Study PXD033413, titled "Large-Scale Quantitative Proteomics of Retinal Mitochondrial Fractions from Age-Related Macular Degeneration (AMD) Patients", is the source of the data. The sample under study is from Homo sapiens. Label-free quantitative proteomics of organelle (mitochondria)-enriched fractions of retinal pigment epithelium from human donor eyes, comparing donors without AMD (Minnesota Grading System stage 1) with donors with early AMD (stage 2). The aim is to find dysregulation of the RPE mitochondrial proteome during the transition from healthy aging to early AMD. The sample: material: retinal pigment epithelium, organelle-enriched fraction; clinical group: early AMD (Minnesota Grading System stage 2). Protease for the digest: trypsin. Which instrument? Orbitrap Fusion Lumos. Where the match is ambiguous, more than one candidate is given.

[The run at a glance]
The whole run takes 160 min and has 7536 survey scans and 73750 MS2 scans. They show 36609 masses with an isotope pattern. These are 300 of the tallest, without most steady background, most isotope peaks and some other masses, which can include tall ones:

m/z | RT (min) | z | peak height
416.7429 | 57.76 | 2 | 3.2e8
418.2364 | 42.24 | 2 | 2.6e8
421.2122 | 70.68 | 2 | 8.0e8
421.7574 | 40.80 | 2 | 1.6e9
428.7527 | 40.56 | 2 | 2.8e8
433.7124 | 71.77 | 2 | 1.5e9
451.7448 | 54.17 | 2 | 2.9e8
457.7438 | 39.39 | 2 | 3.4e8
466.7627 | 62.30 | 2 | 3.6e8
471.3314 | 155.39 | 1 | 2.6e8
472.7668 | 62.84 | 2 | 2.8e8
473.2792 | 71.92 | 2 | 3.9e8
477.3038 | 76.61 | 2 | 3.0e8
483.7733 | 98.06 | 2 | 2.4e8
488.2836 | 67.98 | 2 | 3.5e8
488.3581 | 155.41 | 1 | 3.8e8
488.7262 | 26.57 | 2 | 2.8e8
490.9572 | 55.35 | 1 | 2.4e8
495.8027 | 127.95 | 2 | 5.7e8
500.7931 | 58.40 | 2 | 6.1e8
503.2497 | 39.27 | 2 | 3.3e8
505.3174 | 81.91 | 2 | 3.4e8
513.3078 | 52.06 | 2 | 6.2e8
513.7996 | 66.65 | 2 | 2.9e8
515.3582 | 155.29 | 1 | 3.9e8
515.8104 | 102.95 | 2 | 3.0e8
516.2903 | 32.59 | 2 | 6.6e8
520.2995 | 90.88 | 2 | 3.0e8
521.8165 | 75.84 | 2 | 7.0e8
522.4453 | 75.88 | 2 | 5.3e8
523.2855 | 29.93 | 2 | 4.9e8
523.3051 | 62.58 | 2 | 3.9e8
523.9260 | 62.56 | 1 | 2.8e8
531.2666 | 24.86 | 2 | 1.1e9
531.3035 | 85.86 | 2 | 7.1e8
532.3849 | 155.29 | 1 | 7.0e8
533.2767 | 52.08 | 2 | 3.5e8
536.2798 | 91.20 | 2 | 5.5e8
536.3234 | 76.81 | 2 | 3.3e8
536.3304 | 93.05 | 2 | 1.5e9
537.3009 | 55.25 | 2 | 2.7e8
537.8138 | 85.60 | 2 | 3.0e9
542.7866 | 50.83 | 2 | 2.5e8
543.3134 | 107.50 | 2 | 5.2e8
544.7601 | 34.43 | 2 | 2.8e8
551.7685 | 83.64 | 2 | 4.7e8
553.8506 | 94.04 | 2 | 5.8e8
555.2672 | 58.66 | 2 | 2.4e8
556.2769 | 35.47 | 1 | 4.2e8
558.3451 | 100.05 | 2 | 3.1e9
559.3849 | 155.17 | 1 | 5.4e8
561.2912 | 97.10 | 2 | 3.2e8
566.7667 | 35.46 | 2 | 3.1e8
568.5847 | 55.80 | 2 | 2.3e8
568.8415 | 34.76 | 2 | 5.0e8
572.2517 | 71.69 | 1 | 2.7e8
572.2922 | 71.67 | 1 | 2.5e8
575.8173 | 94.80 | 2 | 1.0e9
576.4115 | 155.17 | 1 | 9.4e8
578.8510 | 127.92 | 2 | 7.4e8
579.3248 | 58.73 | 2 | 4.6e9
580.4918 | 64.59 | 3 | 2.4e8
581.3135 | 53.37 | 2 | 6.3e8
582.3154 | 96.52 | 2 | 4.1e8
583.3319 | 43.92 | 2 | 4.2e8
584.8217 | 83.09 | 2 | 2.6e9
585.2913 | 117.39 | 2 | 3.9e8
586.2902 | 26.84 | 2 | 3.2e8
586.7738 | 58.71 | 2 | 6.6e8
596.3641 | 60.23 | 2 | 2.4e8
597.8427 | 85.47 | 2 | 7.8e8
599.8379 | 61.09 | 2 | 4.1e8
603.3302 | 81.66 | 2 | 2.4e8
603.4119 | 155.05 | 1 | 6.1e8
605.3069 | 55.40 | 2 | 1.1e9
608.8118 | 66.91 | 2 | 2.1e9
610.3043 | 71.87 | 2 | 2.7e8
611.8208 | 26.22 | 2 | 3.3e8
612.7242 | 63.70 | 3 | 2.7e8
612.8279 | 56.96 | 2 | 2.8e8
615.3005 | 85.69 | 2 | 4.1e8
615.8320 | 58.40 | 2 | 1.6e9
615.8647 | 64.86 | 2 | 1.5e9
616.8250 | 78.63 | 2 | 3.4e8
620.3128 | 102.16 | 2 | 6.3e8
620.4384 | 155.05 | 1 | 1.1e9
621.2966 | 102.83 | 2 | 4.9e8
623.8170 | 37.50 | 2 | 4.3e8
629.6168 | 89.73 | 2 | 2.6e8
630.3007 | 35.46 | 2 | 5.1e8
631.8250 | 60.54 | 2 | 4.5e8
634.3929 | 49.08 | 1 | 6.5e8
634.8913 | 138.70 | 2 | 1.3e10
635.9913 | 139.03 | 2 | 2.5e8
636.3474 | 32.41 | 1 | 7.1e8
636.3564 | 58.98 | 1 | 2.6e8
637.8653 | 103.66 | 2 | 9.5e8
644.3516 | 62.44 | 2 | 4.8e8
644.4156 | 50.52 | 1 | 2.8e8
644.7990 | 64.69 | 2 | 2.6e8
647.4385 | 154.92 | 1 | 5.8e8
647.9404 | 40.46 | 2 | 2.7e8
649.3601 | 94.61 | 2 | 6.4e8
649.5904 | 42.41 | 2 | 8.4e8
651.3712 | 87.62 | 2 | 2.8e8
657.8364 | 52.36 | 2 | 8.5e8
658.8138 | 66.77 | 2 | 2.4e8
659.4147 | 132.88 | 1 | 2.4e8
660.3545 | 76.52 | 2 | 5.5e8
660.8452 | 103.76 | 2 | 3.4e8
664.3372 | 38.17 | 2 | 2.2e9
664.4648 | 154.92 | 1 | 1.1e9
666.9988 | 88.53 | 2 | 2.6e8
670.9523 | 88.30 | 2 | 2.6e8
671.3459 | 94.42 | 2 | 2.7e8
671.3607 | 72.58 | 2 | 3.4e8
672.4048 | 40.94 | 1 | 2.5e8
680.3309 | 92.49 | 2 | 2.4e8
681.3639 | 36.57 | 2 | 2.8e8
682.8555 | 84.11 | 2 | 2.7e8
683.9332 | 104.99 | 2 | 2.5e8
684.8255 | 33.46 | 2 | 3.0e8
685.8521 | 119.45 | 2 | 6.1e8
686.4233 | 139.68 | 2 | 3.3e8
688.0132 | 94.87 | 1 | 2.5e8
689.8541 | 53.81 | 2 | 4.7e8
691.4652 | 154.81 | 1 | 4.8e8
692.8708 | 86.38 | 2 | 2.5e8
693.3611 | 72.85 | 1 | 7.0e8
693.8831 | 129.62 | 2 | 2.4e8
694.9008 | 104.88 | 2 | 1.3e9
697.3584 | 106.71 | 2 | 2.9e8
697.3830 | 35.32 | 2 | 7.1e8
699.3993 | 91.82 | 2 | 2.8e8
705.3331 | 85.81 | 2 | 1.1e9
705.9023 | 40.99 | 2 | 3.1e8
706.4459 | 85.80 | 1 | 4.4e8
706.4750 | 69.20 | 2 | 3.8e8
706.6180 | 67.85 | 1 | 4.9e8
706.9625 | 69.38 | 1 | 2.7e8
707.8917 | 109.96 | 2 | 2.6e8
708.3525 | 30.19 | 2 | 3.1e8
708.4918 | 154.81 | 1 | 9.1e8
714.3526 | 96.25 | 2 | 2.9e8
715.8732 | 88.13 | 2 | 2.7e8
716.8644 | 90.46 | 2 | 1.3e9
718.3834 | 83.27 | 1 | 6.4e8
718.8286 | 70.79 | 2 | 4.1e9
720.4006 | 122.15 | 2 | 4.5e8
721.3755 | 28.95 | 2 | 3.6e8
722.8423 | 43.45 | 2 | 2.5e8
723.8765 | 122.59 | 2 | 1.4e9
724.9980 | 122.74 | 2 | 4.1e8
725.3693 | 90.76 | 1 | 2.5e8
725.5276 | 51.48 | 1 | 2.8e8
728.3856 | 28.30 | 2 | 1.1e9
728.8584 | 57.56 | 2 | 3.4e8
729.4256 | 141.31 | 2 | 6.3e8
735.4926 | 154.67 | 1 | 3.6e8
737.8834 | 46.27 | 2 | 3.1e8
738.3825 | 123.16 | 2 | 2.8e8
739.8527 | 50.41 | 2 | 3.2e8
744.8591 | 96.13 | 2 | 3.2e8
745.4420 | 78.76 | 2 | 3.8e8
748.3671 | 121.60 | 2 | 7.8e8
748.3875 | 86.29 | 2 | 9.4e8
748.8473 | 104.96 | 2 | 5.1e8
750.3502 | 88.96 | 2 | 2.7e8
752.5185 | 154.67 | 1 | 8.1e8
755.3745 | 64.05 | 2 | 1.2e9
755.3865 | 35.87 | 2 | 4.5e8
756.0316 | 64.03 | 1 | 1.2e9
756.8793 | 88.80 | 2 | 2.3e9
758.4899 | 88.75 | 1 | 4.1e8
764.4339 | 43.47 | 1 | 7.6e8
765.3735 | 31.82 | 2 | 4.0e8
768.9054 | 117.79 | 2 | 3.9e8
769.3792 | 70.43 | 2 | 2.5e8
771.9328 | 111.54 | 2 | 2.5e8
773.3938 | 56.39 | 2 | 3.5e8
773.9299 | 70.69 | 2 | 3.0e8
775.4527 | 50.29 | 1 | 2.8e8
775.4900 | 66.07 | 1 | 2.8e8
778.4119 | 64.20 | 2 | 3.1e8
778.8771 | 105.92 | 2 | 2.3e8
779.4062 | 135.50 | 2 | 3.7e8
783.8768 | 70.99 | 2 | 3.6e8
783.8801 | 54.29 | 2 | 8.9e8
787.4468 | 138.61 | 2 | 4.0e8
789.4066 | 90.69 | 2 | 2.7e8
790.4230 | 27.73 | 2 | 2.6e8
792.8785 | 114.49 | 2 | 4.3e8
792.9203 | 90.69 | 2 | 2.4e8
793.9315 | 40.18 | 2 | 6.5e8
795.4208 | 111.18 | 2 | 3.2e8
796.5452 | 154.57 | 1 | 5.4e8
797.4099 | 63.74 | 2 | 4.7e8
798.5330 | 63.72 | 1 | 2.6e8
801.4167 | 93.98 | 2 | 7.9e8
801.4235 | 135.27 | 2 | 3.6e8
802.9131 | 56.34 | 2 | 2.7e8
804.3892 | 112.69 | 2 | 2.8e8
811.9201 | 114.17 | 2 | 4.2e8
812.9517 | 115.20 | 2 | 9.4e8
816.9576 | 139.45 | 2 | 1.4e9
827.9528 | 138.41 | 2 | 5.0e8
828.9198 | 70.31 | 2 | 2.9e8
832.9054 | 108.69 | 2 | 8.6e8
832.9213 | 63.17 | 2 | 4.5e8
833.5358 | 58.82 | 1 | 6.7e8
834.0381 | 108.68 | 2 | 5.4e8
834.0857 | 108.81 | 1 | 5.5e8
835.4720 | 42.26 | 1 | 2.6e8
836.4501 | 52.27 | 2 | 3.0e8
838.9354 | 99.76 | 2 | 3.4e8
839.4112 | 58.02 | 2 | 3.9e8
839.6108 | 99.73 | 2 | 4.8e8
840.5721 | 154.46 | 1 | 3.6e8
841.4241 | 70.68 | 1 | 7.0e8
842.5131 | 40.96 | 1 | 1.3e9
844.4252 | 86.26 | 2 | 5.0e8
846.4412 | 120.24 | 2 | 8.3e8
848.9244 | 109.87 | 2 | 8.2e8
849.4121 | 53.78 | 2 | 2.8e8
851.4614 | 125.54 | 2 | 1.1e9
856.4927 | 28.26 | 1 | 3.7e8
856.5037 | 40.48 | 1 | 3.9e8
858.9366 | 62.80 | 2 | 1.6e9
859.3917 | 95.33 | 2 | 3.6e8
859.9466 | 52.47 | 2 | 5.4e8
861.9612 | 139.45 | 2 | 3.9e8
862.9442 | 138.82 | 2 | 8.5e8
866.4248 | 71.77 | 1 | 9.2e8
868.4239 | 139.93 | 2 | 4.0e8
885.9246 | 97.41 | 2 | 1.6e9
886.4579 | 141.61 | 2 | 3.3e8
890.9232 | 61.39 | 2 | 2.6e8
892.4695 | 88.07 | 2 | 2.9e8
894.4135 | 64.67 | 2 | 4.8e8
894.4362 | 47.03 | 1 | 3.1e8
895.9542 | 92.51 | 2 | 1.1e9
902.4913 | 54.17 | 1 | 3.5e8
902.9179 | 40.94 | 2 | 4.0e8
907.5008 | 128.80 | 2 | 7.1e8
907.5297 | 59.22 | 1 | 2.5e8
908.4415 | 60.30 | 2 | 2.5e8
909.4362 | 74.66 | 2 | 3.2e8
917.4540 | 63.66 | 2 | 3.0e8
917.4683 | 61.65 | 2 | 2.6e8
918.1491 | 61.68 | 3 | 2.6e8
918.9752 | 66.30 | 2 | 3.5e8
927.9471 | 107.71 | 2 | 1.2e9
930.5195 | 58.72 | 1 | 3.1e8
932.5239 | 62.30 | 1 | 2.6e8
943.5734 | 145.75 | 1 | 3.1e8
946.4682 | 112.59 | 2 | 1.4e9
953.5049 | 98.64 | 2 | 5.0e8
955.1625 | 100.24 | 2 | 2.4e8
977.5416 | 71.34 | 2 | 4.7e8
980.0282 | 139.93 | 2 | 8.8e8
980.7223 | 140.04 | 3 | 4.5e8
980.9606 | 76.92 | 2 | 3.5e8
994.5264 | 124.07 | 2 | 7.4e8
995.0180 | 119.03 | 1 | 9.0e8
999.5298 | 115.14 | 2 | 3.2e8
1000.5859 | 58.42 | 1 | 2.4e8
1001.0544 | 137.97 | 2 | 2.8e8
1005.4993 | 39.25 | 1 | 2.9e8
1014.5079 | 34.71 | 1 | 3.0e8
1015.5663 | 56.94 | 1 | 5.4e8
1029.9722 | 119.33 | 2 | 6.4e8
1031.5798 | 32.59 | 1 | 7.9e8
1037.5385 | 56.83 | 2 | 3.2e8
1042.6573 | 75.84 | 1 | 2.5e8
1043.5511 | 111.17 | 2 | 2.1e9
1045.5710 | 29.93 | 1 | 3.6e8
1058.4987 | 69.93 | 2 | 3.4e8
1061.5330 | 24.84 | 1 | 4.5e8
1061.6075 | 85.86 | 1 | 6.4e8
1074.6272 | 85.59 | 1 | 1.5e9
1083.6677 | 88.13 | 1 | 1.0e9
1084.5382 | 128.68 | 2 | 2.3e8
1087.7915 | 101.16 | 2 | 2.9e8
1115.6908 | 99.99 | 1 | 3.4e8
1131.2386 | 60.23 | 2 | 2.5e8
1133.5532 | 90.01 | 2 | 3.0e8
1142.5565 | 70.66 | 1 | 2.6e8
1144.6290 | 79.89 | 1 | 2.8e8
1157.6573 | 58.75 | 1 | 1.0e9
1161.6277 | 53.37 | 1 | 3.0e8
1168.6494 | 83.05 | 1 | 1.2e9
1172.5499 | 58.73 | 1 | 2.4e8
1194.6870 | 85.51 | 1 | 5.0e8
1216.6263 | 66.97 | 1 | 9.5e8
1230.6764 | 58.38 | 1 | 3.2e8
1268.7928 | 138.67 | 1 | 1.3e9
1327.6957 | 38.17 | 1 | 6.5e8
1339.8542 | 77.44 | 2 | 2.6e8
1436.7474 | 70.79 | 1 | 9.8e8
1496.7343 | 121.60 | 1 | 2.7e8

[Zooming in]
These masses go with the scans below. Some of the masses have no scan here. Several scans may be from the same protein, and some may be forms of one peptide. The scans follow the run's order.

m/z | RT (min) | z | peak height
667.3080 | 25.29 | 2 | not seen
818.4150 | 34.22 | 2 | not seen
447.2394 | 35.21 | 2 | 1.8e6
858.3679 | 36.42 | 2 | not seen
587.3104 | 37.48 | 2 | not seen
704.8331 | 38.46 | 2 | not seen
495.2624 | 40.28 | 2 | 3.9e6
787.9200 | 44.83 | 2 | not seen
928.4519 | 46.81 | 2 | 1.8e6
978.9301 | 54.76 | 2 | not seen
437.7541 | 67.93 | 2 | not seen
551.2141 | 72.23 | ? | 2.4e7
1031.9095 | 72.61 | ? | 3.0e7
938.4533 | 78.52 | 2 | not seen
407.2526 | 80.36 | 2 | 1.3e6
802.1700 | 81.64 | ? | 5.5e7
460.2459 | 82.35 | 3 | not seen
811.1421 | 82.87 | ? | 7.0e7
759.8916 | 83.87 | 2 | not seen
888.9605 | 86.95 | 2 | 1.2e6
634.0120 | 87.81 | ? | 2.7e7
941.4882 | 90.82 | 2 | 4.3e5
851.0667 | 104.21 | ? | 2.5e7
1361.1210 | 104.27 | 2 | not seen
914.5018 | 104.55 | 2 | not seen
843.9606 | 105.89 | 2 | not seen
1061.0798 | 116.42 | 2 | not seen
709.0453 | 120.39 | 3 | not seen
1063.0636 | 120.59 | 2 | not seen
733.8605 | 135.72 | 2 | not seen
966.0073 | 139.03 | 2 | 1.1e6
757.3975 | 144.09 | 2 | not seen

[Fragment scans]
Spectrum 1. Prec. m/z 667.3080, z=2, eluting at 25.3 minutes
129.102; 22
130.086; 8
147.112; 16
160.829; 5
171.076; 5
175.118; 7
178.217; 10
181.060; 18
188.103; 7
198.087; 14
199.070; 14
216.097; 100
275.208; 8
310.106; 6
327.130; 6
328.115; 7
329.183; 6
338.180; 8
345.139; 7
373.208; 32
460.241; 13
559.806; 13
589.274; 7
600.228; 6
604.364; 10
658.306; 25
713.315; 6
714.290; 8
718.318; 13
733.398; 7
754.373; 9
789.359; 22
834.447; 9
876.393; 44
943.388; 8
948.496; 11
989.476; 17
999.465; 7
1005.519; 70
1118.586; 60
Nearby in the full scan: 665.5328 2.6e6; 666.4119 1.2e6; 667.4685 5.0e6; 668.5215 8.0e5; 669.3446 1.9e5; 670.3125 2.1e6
Ions assigned:
  147.112 y(1)
  373.208 y(3)
  460.241 y(4)
  589.274 y(5)
  718.318 y(6)
  789.359 y(7)
  876.393 y(8)
  989.476 y(9)
  216.097 b(2)
  345.139 b(3)
  129.102 y(1)-18
  130.086 y(1)-17
  198.087 b(2)-18
  199.070 b(2)-17
  327.130 b(3)-18
  328.115 b(3)-17
  943.388 b(9)-18
  188.103 a(2)
  658.306 prec-18(2+)
Sequences that fit:
* QSELSAEESPEK	99%
From: Coiled-coil domain-containing protein 93 (CCDC93, Q567U6)
Likely also present: SQIGNTESELKK, charge 2, m/z 667.35; its peaks: y(2) 275.208, b(3) 329.183, y(5) 604.364, y(8) 948.496, y(9) 1005.519

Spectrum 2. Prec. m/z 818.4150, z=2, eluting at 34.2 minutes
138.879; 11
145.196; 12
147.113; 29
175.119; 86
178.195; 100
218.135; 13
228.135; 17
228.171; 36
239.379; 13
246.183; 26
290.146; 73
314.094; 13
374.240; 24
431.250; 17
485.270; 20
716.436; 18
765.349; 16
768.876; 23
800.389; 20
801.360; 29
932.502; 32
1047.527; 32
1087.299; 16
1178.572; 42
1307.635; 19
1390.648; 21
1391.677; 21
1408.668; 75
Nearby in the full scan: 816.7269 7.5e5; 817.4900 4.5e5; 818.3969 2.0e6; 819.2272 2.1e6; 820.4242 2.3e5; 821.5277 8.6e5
Ions assigned:
  147.113 y(1)
  246.183 y(2)
  374.240 y(3)
  716.436 y(6)
  932.502 y(8)
  1047.527 y(9)
  1178.572 y(10)
  1307.635 y(11)
  1408.668 y(12)
  768.876 y(13)(2+)
  228.171 b(2)
  1390.648 b(12)
  485.270 y(4)-17
  228.135 internal QV
Sequences that fit:
* VKTEMDSETLQQVK	99%
From: Anion exchange transporter (SLC26A7, Q8TE54)

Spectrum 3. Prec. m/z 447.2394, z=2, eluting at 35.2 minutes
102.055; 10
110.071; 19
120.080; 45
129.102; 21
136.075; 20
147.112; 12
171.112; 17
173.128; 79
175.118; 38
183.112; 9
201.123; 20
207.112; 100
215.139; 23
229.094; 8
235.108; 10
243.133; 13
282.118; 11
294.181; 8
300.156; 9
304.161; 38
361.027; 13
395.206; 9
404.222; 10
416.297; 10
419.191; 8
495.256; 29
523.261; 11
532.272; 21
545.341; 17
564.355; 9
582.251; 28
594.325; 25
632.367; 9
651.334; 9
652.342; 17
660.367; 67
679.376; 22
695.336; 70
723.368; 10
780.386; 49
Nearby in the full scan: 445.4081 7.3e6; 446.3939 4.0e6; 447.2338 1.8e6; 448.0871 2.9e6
Ions assigned:
  147.112 y(1)
  294.181 y(2)
  495.256 y(5)
  594.325 y(6)
  723.368 y(7)
  780.386 y(8)
  171.112 b(2)
  300.156 b(3)
  129.102 y(1)-18
  102.055 immonium E
  120.080 immonium F
Sequences that fit:
* LGEVGSGFK	99%
From: Very long-chain specific acyl-CoA dehydrogenase, mitochondrial (ACADVL, P49748)

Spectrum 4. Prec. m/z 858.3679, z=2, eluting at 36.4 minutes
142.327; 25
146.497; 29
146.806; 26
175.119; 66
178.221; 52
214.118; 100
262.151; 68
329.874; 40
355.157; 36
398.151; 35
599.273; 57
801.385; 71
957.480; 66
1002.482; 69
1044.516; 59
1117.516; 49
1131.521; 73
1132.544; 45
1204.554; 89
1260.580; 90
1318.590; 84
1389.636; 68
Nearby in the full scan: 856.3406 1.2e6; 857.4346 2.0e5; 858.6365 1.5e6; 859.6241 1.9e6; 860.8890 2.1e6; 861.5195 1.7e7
Ions assigned:
  175.119 y(1)
  1002.482 y(8)
  1117.516 y(9)
  1204.554 y(10)
  1318.590 y(11)
  398.151 b(3)
Sequences that fit:
* EMHNSDISAYTYER	90%
From: Solute carrier family 12 member 4 (SLC12A4, Q9UP95)

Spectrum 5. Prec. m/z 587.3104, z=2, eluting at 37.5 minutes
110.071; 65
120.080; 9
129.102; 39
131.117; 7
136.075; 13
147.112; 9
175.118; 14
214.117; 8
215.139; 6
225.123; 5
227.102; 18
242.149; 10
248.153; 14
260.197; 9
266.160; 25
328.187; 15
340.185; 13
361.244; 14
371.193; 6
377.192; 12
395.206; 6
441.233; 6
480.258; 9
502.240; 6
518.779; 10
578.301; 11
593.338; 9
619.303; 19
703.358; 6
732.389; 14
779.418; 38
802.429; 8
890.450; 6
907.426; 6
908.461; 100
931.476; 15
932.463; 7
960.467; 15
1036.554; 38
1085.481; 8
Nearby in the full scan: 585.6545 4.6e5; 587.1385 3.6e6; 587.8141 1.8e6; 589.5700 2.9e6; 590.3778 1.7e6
Ions assigned:
  175.118 y(1)
  480.258 y(4)
  593.338 y(5)
  779.418 y(6)
  908.461 y(7)
  1036.554 y(8)
  518.779 y(8)(2+)
  266.160 b(2)
  395.206 b(3)
  890.450 y(7)-18
  248.153 b(2)-18
  377.192 b(3)-18
  578.301 prec-18(2+)
  110.071 immonium H
  120.080 immonium F
Sequences that fit:
* HKEWLFASR	99%
From: Vacuolar protein sorting-associated protein 18 homolog (VPS18, Q9P253)

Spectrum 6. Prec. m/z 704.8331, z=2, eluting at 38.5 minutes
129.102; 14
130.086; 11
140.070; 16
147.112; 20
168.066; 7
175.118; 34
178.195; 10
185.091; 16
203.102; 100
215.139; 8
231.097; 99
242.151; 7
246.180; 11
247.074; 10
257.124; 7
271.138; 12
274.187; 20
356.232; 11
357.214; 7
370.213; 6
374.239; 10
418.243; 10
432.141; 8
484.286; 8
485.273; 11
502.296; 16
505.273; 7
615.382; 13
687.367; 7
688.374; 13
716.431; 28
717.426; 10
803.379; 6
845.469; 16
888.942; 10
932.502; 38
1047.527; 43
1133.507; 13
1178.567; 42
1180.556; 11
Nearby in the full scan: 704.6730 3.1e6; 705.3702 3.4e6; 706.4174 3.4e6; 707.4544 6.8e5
Compared with scan 2, this peptide measures about 227.16 Da lighter. The peaks in common include that scan's y(1), y(2), y(3), y(6), y(8), y(9) and y(10).
Ions assigned:
  147.112 y(1)
  246.180 y(2)
  374.239 y(3)
  502.296 y(4)
  615.382 y(5)
  716.431 y(6)
  845.469 y(7)
  932.502 y(8)
  1047.527 y(9)
  1178.567 y(10)
  231.097 b(2)
  129.102 y(1)-18
  130.086 y(1)-17
  357.214 y(3)-17
  484.286 y(4)-18
  485.273 y(4)-17
  203.102 a(2)
  215.139 internal TL
  242.151 internal LQ
  247.074 internal MD
  257.124 internal QQ
Sequences that fit:
* TEMDSETLQQVK	99%
From: Anion exchange transporter (SLC26A7, Q8TE54)

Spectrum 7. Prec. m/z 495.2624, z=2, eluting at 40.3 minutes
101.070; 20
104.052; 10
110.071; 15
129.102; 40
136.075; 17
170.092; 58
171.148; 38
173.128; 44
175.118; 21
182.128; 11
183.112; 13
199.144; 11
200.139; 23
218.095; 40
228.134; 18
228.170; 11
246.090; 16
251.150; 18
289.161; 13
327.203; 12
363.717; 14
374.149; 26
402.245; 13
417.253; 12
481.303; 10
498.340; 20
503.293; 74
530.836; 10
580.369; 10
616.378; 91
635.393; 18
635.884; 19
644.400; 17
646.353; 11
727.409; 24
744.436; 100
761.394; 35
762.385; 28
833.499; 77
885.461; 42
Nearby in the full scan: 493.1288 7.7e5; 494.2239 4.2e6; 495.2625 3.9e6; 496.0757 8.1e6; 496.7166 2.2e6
Ions assigned:
  175.118 y(1)
  289.161 y(2)
  402.245 y(3)
  503.293 y(4)
  616.378 y(5)
  744.436 y(6)
  246.090 b(2)
  374.149 b(3)
  727.409 y(6)-17
  363.717 y(6)-18(2+)
  218.095 a(2)
  200.139 internal IN-28
  228.134 internal IN
  101.070 immonium Q
  104.052 immonium M
Sequences that fit:
* NMQITINR	99%
From: von Willebrand factor A domain-containing protein 8 (VWA8, A3KMH1)

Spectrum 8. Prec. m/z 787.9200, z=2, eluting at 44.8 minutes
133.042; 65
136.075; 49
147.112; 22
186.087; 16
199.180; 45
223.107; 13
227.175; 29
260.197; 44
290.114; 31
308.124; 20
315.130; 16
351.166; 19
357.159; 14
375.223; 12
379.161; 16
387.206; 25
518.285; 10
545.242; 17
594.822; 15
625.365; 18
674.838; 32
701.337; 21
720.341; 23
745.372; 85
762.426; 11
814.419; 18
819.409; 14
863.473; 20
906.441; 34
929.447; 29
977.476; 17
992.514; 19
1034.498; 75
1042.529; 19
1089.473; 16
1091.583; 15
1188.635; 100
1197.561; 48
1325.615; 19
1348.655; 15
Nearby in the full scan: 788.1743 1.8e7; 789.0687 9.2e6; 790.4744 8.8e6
Ions assigned:
  147.112 y(1)
  260.197 y(2)
  375.223 y(3)
  625.365 y(5)
  762.426 y(6)
  863.473 y(7)
  992.514 y(8)
  1091.583 y(9)
  1188.635 y(10)
  594.822 y(10)(2+)
  1348.655 y(11)
  674.838 y(11)(2+)
  227.175 b(2)
  387.206 b(3)
  199.180 a(2)
  357.159 internal C[Carbamidomethyl]PV
  701.337 internal PVETHH
  133.042 immonium C(cam)
Sequences that fit:
* LLC[Carbamidomethyl]PVETHHIDIK	99%
From: von Willebrand factor A domain-containing protein 8 (VWA8, A3KMH1)
Likely also present: YSGAYGASVSDEELK, charge 2, m/z 788.36; its peaks: b(3) 308.124, b(4) 379.161, y(4) 518.285, y(6) 720.341, y(7) 819.409, y(8) 906.441, y(9) 977.476, y(10) 1034.498, y(11) 1197.561, y(13) 1325.615

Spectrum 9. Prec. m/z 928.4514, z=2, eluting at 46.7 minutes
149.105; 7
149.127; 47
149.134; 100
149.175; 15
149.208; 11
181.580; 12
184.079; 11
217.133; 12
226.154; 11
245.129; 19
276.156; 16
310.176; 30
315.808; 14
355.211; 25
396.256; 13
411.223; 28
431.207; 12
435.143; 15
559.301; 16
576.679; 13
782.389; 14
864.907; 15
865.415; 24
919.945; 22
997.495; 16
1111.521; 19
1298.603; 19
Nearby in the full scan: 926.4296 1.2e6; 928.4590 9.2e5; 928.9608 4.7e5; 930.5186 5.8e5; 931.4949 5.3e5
Ions assigned:
  310.176 y(2)
  411.223 y(3)
  997.495 y(8)
  1111.521 y(9)
  226.154 b(2)
  559.301 b(4)
  355.211 b(3)-18
  919.945 prec-17(2+)
  431.207 internal PFW
Sequences that fit:
* KPFWWNKEEAETYK	90%
From: von Willebrand factor A domain-containing protein 8 (VWA8, A3KMH1)

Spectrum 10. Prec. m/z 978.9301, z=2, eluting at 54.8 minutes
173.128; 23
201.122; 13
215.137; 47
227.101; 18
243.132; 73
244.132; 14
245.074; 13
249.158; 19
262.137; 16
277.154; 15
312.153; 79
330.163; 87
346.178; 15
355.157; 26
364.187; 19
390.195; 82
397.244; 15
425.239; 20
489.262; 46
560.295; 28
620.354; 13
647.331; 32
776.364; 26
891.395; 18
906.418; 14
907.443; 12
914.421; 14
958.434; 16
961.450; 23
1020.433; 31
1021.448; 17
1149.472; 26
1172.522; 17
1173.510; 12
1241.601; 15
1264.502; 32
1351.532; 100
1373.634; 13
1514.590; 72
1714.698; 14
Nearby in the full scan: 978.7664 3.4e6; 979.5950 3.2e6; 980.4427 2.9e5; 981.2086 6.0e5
Ions assigned:
  262.137 y(2)
  390.195 y(4)
  489.262 y(5)
  560.295 y(6)
  647.331 y(7)
  776.364 y(8)
  891.395 y(9)
  1020.433 y(10)
  1149.472 y(11)
  1264.502 y(12)
  1351.532 y(13)
  1514.590 y(14)
  1714.698 y(16)
  243.132 b(2)
  330.163 b(3)
  244.132 y(2)-18
  312.153 b(3)-18
  425.239 b(4)-18
  215.137 a(2)
  173.128 internal SL-28
  201.122 internal SL
  245.074 internal DE
  249.158 internal LY-28
  277.154 internal LY
Sequences that fit:
* LESLYSDEEDESAVGADK	99%
From: Solute carrier family 12 member 4 (SLC12A4, Q9UP95)

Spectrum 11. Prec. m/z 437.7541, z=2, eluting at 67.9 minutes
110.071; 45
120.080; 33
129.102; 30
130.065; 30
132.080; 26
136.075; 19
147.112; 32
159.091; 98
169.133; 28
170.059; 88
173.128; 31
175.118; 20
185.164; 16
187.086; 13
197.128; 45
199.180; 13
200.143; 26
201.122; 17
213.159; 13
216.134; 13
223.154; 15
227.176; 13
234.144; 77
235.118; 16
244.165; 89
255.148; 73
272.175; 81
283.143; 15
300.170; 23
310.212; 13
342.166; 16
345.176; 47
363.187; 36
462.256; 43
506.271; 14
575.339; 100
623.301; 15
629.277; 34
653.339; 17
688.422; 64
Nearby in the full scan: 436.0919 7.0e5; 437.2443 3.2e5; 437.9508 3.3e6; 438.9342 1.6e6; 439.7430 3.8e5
Ions assigned:
  147.112 y(1)
  234.144 y(2)
  363.187 y(3)
  462.256 y(4)
  575.339 y(5)
  688.422 y(6)
  300.170 b(2)
  129.102 y(1)-18
  216.134 y(2)-18
  345.176 y(3)-18
  272.175 a(2)
  185.164 internal LV-28
  199.180 internal LL-28
  213.159 internal LV
  227.176 internal LL
  159.091 immonium W
Sequences that fit:
* WLLVESK	99%
From: von Willebrand factor A domain-containing protein 8 (VWA8, A3KMH1)

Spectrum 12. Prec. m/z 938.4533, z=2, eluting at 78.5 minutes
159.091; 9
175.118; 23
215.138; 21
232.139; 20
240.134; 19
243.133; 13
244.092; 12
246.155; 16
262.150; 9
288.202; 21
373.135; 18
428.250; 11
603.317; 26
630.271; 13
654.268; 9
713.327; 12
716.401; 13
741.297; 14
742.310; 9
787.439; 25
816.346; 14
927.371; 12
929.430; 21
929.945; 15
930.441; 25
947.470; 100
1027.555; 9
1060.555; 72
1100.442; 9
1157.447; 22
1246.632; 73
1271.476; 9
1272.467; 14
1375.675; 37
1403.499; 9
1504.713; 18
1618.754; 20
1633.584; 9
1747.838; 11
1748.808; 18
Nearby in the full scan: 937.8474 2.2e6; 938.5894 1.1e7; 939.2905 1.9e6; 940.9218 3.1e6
Ions assigned:
  175.118 y(1)
  262.150 y(2)
  603.317 y(5)
  716.401 y(6)
  787.439 y(7)
  947.470 y(8)
  1060.555 y(9)
  1246.632 y(10)
  1375.675 y(11)
  1504.713 y(12)
  1618.754 y(13)
  630.271 b(5)
  816.346 b(6)
  929.430 b(7)
  930.441 y(8)-17
  240.134 b(2)-18
  929.945 prec-17(2+)
  244.092 internal EN
  373.135 internal ENE
  159.091 immonium W
Sequences that fit:
* KENEEWIC[Carbamidomethyl]AINNISR	99%
From: DCC-interacting protein 13-beta (APPL2, Q8NEU8)
Likely also present: IEDDMDGGDWSFC[Carbamidomethyl]DGR, charge 2, m/z 937.85; its peaks: y(2) 232.139, b(2) 243.133, y(5) 654.268, y(6) 741.297, y(7) 927.371, y(11) 1271.476

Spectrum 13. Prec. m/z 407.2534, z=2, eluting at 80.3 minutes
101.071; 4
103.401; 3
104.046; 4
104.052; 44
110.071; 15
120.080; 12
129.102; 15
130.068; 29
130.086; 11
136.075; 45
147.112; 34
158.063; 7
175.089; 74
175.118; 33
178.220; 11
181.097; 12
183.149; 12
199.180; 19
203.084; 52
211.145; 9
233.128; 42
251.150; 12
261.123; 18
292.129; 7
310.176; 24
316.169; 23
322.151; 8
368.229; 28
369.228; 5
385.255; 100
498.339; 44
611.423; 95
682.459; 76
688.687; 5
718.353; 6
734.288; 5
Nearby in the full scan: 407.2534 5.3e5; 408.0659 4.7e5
Ions assigned:
  175.118 y(1)
  385.255 y(3)
  498.339 y(4)
  611.423 y(5)
  682.459 y(6)
  203.084 b(2)
  316.169 b(3)
  368.229 y(3)-17
  175.089 a(2)
  183.149 internal LP-28
  211.145 internal LP
  104.052 immonium M
Sequences that fit:
* MALLPIR	99%
From: Actin-related protein 2/3 complex subunit 3 (ARPC3, O15145)

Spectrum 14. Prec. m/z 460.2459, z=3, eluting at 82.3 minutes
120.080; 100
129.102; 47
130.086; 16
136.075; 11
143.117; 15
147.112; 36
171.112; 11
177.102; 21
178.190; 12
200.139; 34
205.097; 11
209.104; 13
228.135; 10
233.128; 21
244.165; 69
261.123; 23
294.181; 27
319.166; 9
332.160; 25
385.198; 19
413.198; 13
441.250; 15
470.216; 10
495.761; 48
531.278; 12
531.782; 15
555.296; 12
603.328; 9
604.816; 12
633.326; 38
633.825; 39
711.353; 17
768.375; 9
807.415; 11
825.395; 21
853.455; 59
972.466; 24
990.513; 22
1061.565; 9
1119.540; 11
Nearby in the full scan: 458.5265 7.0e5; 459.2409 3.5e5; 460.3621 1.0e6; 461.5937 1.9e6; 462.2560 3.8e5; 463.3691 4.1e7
Ions assigned:
  147.112 y(1)
  294.181 y(2)
  441.250 y(3)
  555.296 y(4)
  853.455 y(7)
  990.513 y(8)
  495.761 y(8)(2+)
  1061.565 y(9)
  531.278 y(9)(2+)
  604.816 y(10)(2+)
  633.326 y(11)(2+)
  171.112 b(2)
  711.353 b(7)
  129.102 y(1)-18
  130.086 y(1)-17
  807.415 b(8)-17
  143.117 a(2)
  177.102 internal GF-28
  200.139 internal IN-28
  205.097 internal GF
  209.104 internal AH
  228.135 internal IN
  120.080 immonium F
  531.782 y(9)(2+) 13C
  633.825 y(11)(2+) 13C
Sequences that fit:
* IGFAHGQINFFK	99%
From: DCC-interacting protein 13-beta (APPL2, Q8NEU8)

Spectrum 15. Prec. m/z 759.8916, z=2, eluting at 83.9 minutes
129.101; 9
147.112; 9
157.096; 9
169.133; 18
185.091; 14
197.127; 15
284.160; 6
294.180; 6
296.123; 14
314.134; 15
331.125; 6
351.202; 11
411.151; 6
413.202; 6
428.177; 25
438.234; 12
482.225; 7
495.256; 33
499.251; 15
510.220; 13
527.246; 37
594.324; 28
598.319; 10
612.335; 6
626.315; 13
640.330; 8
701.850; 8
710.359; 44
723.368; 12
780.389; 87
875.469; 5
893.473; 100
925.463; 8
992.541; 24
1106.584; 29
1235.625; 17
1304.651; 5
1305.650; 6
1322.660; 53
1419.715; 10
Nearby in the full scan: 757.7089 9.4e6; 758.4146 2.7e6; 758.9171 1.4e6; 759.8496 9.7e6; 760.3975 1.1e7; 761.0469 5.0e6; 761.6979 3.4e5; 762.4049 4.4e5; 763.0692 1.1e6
Against scan 3, this peptide measures about 625.30 Da heavier. Shared peaks include scan 3's y(1), y(2), y(5), y(6), y(7) and y(8). Moved by the same mass: that scan's b(3) to 925.463 (b(9) here).
Ions assigned:
  147.112 y(1)
  294.180 y(2)
  351.202 y(3)
  438.234 y(4)
  495.256 y(5)
  594.324 y(6)
  723.368 y(7)
  780.389 y(8)
  893.473 y(9)
  992.541 y(10)
  1106.584 y(11)
  1235.625 y(12)
  1322.660 y(13)
  1419.715 y(14)
  710.359 y(14)(2+)
  197.127 b(2)
  284.160 b(3)
  413.202 b(4)
  527.246 b(5)
  626.315 b(6)
  925.463 b(9)
  129.101 y(1)-18
  875.469 y(9)-18
  1304.651 y(13)-18
  701.850 y(14)-17(2+)
  510.220 b(5)-17
  169.133 a(2)
  499.251 a(5)
  598.319 a(6)
  157.096 internal VG
  185.091 internal PS
  296.123 internal PSE-18
  314.134 internal PSE
  331.125 internal SEN
  428.177 internal PSEN
  640.330 internal PSENVL
  1305.650 y(13)-18 13C
Sequences that fit:
* VPSENVLGEVGSGFK	99%
From: Very long-chain specific acyl-CoA dehydrogenase, mitochondrial (ACADVL, P49748)

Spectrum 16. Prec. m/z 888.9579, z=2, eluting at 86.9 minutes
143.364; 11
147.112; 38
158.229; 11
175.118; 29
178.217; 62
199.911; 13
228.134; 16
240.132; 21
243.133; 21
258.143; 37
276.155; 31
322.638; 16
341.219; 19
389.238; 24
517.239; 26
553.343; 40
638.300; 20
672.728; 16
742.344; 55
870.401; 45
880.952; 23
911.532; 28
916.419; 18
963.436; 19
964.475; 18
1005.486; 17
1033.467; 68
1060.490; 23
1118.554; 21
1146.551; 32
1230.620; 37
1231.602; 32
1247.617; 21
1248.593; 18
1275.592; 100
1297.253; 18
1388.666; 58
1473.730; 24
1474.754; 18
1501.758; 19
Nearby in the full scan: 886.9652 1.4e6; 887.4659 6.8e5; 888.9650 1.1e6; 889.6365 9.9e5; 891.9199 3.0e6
Ions assigned:
  147.112 y(1)
  276.155 y(2)
  389.238 y(3)
  742.344 b(6)
  870.401 b(7)
  1033.467 b(8)
  517.239 b(8)(2+)
  1146.551 b(9)
  1275.592 b(10)
  638.300 b(10)(2+)
  1388.666 b(11)
  1501.758 b(12)
  258.143 y(2)-18
  1247.617 y(10)-17
  1118.554 a(9)
  228.134 internal LN
  243.133 internal LE
Sequences that fit:
* RDQLNDQYLELLEK	99%
From: Coiled-coil domain-containing protein 93 (CCDC93, Q567U6)

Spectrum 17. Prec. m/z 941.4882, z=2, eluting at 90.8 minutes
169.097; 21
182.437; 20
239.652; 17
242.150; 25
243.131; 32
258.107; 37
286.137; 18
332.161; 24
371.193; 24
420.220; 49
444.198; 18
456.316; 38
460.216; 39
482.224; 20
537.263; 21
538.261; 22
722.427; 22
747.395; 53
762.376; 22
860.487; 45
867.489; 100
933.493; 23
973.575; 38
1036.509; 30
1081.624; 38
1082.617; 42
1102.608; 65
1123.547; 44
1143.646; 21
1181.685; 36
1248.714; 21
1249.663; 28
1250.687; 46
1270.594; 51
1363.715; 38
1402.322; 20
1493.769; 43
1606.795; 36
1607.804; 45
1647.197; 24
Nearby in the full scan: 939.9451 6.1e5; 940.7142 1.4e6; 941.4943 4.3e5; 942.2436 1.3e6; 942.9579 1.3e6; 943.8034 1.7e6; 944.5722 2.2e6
Ions assigned:
  420.220 y(4)
  747.395 y(7)
  860.487 y(8)
  973.575 y(9)
  1102.608 y(10)
  1249.663 y(11)
  1363.715 y(12)
  1606.795 y(14)
  1607.804 y(14) 13C
Sequences that fit:
* FKNENFEIIIVDTSGR	99%
From: Signal recognition particle subunit SRP54 (SRP54, P61011)
Likely also present: LEQELFSGGNTGINFEK, charge 2, m/z 941.96; its peaks: b(2) 243.131, b(3) 371.193, y(4) 537.263, y(10) 1036.509, y(12) 1270.594

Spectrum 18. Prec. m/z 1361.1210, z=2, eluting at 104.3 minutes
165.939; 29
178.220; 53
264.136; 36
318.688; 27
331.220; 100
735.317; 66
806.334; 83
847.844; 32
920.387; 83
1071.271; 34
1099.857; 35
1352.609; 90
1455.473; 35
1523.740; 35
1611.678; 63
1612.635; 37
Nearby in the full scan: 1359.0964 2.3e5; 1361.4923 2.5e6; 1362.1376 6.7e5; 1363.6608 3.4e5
Ions assigned:
  331.220 y(2)
  735.317 y(5)
  806.334 y(13)(2+)
  920.387 y(15)(2+)
  1352.609 prec-17(2+)
Sequences that fit:
* GAVAGGLIQDLDNC[Carbamidomethyl]SVMAVDC[Carbamidomethyl]EDRR	60%
* another sequence or form	40%
From: DCC-interacting protein 13-beta (APPL2, Q8NEU8), if the peptide is right

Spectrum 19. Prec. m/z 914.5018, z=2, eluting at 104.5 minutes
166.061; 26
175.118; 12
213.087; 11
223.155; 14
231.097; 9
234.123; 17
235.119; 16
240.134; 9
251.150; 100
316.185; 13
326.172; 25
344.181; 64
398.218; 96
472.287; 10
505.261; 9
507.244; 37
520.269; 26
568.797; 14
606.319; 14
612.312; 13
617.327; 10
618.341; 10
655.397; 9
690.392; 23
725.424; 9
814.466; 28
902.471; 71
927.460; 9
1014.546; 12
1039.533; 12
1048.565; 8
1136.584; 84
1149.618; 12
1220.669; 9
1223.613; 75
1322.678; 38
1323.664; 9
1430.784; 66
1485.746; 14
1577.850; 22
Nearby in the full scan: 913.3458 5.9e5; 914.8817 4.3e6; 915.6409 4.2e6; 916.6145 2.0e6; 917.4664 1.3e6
Ions assigned:
  505.261 y(5)
  618.341 y(6)
  814.466 y(8)
  1048.565 y(10)
  1149.618 y(11)
  1220.669 y(12)
  1430.784 y(14)
  1577.850 y(15)
  251.150 b(2)
  398.218 b(3)
  1014.546 b(9)
  223.155 a(2)
  617.327 internal PLATYA
Sequences that fit:
* IHFPLATYAPVISAEKA	99%
From: Tubulin alpha-1B chain (TUBA1B, P68363) (or a close relative)

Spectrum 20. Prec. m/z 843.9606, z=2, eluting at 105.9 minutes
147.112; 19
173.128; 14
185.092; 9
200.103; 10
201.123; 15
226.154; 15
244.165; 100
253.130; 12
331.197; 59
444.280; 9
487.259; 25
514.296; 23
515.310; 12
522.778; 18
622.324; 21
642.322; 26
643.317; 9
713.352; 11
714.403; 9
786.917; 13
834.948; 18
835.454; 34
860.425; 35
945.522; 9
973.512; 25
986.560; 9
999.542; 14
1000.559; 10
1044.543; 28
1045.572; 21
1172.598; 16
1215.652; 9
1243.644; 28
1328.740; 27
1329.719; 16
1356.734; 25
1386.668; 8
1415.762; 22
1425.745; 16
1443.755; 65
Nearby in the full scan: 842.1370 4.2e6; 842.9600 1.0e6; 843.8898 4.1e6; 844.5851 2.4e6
Ions assigned:
  147.112 y(1)
  244.165 y(2)
  331.197 y(3)
  444.280 y(4)
  515.310 y(5)
  714.403 y(7)
  642.322 b(5)
  713.352 b(6)
  860.425 b(7)
  973.512 b(8)
  487.259 b(8)(2+)
  1044.543 b(9)
  522.778 b(9)(2+)
  1172.598 b(10)
  1243.644 b(11)
  622.324 b(11)(2+)
  1356.734 b(12)
  1443.755 b(13)
  226.154 y(2)-18
  514.296 y(10)-18(2+)
  1425.745 b(13)-18
  1215.652 a(11)
  1415.762 a(13)
  834.948 prec-18(2+)
  835.454 prec-17(2+)
  173.128 internal LS-28
  185.092 internal SP
  200.103 internal AQ
  201.123 internal LS
Sequences that fit:
* RQELDAFLAQALSPK	99%
From: Constitutive coactivator of PPAR-gamma-like protein 1 (FAM120A, Q9NZB2)

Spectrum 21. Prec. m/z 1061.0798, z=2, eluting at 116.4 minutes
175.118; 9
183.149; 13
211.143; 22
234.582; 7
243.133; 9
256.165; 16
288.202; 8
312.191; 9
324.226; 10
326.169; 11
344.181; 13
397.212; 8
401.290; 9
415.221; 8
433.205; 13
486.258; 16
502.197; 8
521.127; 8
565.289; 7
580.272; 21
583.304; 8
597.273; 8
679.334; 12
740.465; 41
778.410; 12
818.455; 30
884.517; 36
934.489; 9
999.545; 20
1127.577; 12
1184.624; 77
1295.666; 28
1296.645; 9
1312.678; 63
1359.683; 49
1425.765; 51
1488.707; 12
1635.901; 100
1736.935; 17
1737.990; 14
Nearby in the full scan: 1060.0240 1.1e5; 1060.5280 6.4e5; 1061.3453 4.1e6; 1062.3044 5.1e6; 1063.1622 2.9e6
Ions assigned:
  175.118 y(1)
  288.202 y(2)
  401.290 y(3)
  740.465 y(6)
  884.517 y(8)
  999.545 y(9)
  1184.624 y(11)
  1312.678 y(12)
  1425.765 y(13)
  1635.901 y(15)
  818.455 y(15)(2+)
  1736.935 y(16)
  256.165 b(3)
  486.258 b(5)
  583.304 b(6)
  1295.666 y(12)-17
  183.149 internal PI-28
  211.143 internal PI
  243.133 internal LE
  312.191 internal TPI
  324.226 internal PII
  326.169 internal LET-18
  344.181 internal LET
Sequences that fit:
* AALETPIIQGQDGSPELLIR	99%
From: Cullin-9 (CUL9, Q8IWT3)

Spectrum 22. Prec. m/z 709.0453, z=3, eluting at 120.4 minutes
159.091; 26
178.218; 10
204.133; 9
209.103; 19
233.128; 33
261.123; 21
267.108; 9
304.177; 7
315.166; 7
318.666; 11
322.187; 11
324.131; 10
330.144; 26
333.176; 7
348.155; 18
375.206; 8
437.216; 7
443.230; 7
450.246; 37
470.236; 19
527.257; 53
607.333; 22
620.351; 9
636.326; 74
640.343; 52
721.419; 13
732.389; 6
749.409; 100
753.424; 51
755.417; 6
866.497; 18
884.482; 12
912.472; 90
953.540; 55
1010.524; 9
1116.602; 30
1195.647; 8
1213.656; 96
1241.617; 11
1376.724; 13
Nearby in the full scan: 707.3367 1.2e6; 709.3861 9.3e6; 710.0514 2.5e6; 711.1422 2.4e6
Ions assigned:
  204.133 y(2)
  333.176 y(3)
  470.236 y(4)
  527.257 y(5)
  640.343 y(6)
  753.424 y(7)
  953.540 y(9)
  1116.602 y(10)
  1213.656 y(11)
  607.333 y(11)(2+)
  1376.724 y(12)
  209.103 b(2)
  322.187 b(3)
  450.246 b(4)
  636.326 b(5)
  318.666 b(5)(2+)
  749.409 b(6)
  375.206 b(6)(2+)
  912.472 b(7)
  315.166 y(3)-18
  1195.647 y(11)-18
  304.177 b(3)-18
  732.389 b(6)-17
  1241.617 b(10)-18
  721.419 a(6)
  884.482 a(7)
  233.128 internal YP-28
  261.123 internal YP
  267.108 internal HE
  324.131 internal GHE
  330.144 internal PYS-18
  348.155 internal PYS
  437.216 internal LGHE
  159.091 immonium W
Sequences that fit:
* HAIQWLYPYSILLGHEGK	99%
From: von Willebrand factor A domain-containing protein 8 (VWA8, A3KMH1)

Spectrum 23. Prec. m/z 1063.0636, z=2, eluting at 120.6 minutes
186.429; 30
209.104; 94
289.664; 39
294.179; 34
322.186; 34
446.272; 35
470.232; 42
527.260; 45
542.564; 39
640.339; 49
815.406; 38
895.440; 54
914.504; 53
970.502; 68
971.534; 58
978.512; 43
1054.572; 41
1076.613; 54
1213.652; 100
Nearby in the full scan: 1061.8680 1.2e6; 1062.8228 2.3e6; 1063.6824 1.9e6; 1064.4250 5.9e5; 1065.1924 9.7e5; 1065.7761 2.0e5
The same neutral mass as scan 22, at another charge and at about the same time. Recurring here: that scan's b(2), b(3), y(4), y(5), y(6) and y(11).
Ions assigned:
  470.232 y(4)
  527.260 y(5)
  640.339 y(6)
  1213.652 y(11)
  209.104 b(2)
  322.186 b(3)
  895.440 b(7)-17
Sequences that fit:
* HAIQWLYPYSILLGHEGK	90%
From: von Willebrand factor A domain-containing protein 8 (VWA8, A3KMH1)

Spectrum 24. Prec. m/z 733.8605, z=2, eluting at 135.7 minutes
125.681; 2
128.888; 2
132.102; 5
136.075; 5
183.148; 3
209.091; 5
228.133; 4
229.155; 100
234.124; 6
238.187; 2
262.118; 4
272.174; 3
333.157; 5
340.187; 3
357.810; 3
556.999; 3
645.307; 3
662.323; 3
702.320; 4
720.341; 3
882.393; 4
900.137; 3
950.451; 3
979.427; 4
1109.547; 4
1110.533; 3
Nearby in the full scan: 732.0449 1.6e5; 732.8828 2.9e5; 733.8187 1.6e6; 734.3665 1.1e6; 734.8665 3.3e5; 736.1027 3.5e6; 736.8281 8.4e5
Ions assigned:
  132.102 y(1)
  229.155 y(2)
  262.118 b(2)
  333.157 b(3)
  662.323 b(6)
  882.393 b(8)
  1109.547 b(10)
  340.187 y(3)-18
  702.320 b(7)-17
  979.427 b(9)-17
  234.124 a(2)
  228.133 internal NI
  136.075 immonium Y
Sequences that fit:
* NFADTLGYNIEPI	99%
From: von Willebrand factor A domain-containing protein 8 (VWA8, A3KMH1)

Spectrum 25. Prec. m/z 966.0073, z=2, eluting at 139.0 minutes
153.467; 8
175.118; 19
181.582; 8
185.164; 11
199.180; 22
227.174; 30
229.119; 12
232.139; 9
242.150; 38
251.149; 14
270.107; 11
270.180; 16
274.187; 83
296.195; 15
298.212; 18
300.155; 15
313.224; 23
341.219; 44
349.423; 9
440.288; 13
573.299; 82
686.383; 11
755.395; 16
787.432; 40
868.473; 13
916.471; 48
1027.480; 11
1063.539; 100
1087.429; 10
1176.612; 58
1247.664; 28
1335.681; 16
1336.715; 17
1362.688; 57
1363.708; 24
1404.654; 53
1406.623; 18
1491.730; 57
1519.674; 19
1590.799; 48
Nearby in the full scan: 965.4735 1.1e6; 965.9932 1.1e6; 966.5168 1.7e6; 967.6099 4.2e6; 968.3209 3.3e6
Ions assigned:
  175.118 y(1)
  274.187 y(2)
  573.299 y(5)
  686.383 y(6)
  787.432 y(7)
  916.471 y(8)
  1063.539 y(9)
  1247.664 y(11)
  1362.688 y(12)
  1491.730 y(13)
  1590.799 y(14)
  242.150 b(3)
  341.219 b(4)
  440.288 b(5)
  755.395 b(8)
  868.473 b(9)
  313.224 a(4)
  229.119 internal VE
  270.180 internal GLV
  300.155 internal DAL
Sequences that fit:
* AGLVVEDALFETLPSDVR	99%
From: Volume-regulated anion channel subunit LRRC8C (LRRC8C, Q8TDW0)

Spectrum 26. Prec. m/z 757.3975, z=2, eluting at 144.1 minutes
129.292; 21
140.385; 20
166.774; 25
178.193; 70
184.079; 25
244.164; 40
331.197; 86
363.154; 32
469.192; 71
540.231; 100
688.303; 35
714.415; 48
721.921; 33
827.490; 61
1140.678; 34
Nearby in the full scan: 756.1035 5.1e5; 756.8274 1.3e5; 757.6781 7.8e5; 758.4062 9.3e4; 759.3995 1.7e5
Against scan 20, this peptide measures about 173.13 Da lighter. Recurring here: that scan's y(2), y(3) and y(7). Moved by the same mass: that scan's b(5) to 469.192 (b(4) here), b(6) to 540.231 (b(5) here).
Ions assigned:
  244.164 y(2)
  331.197 y(3)
  714.415 y(7)
  827.490 y(8)
  469.192 b(4)
  540.231 b(5)
Sequences that fit:
* [Gln->pyro-Glu]-QELDAFLAQALSPK	90%
From: Constitutive coactivator of PPAR-gamma-like protein 1 (FAM120A, Q9NZB2)

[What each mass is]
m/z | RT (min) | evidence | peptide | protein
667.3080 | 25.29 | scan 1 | QSELSAEESPEK | CCDC93
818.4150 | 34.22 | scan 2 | VKTEMDSETLQQVK | SLC26A7
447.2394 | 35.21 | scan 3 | LGEVGSGFK | ACADVL
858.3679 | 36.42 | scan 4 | EMHNSDISAYTYER | SLC12A4
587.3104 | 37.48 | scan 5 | HKEWLFASR | VPS18
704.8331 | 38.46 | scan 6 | TEMDSETLQQVK | SLC26A7
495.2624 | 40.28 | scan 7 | NMQITINR | VWA8
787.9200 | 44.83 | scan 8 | LLC[Carbamidomethyl]PVETHHIDIK | VWA8
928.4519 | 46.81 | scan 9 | KPFWWNKEEAETYK | VWA8
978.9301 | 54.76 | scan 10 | LESLYSDEEDESAVGADK | SLC12A4
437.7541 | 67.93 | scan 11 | WLLVESK | VWA8
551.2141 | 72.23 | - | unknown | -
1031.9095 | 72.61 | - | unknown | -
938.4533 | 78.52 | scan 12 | KENEEWIC[Carbamidomethyl]AINNISR | APPL2
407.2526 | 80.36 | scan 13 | MALLPIR | ARPC3
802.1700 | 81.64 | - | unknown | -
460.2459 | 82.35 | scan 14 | IGFAHGQINFFK | APPL2
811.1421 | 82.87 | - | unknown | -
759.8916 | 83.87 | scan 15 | VPSENVLGEVGSGFK | ACADVL
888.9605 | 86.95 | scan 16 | RDQLNDQYLELLEK | CCDC93
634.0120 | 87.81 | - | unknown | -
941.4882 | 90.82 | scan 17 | FKNENFEIIIVDTSGR | SRP54
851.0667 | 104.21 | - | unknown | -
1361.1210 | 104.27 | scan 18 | GAVAGGLIQDLDNC[Carbamidomethyl]SVMAVDC[Carbamidomethyl]EDRR (uncertain) | APPL2, if the peptide is right
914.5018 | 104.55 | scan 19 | IHFPLATYAPVISAEKA | TUBA1B (or a close relative)
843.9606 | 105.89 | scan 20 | RQELDAFLAQALSPK | FAM120A
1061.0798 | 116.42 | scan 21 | AALETPIIQGQDGSPELLIR | CUL9
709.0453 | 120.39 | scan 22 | HAIQWLYPYSILLGHEGK | VWA8
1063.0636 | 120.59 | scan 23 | HAIQWLYPYSILLGHEGK | VWA8
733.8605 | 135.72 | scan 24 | NFADTLGYNIEPI | VWA8
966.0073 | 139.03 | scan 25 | AGLVVEDALFETLPSDVR | LRRC8C
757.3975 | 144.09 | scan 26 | [Gln->pyro-Glu]-QELDAFLAQALSPK | FAM120A

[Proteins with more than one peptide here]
- Scans 1 and 16: 2 peptides of Coiled-coil domain-containing protein 93 (CCDC93, Q567U6). These scans cover residues 297-308 and 588-601 of its 631 residues.
- Scans 2 and 6: 2 peptides of Anion exchange transporter (SLC26A7, Q8TE54). These scans cover residues 490-503 of its 656 residues.
- Scans 3 and 15: 2 peptides of Very long-chain specific acyl-CoA dehydrogenase, mitochondrial (ACADVL, P49748). These scans cover residues 317-331 of its 655 residues.
- Scans 4 and 10: 2 peptides of Solute carrier family 12 member 4 (SLC12A4, Q9UP95). These scans cover residues 912-925 and 962-979 of its 1085 residues.
- Scans 7, 8, 9, 11, 22, 23 and 24: 6 peptides of von Willebrand factor A domain-containing protein 8 (VWA8, A3KMH1). These scans cover residues 335-352, 459-471, 1063-1075, 1216-1229, 1280-1286 and 1535-1542 of its 1905 residues.
- Scans 12 and 14: 2 peptides of DCC-interacting protein 13-beta (APPL2, Q8NEU8). These scans cover residues 201-212 and 361-375 of its 664 residues. Scan 18 may belong here too.
- Scans 20 and 26: 2 peptides of Constitutive coactivator of PPAR-gamma-like protein 1 (FAM120A, Q9NZB2). These scans cover residues 733-747 of its 1118 residues.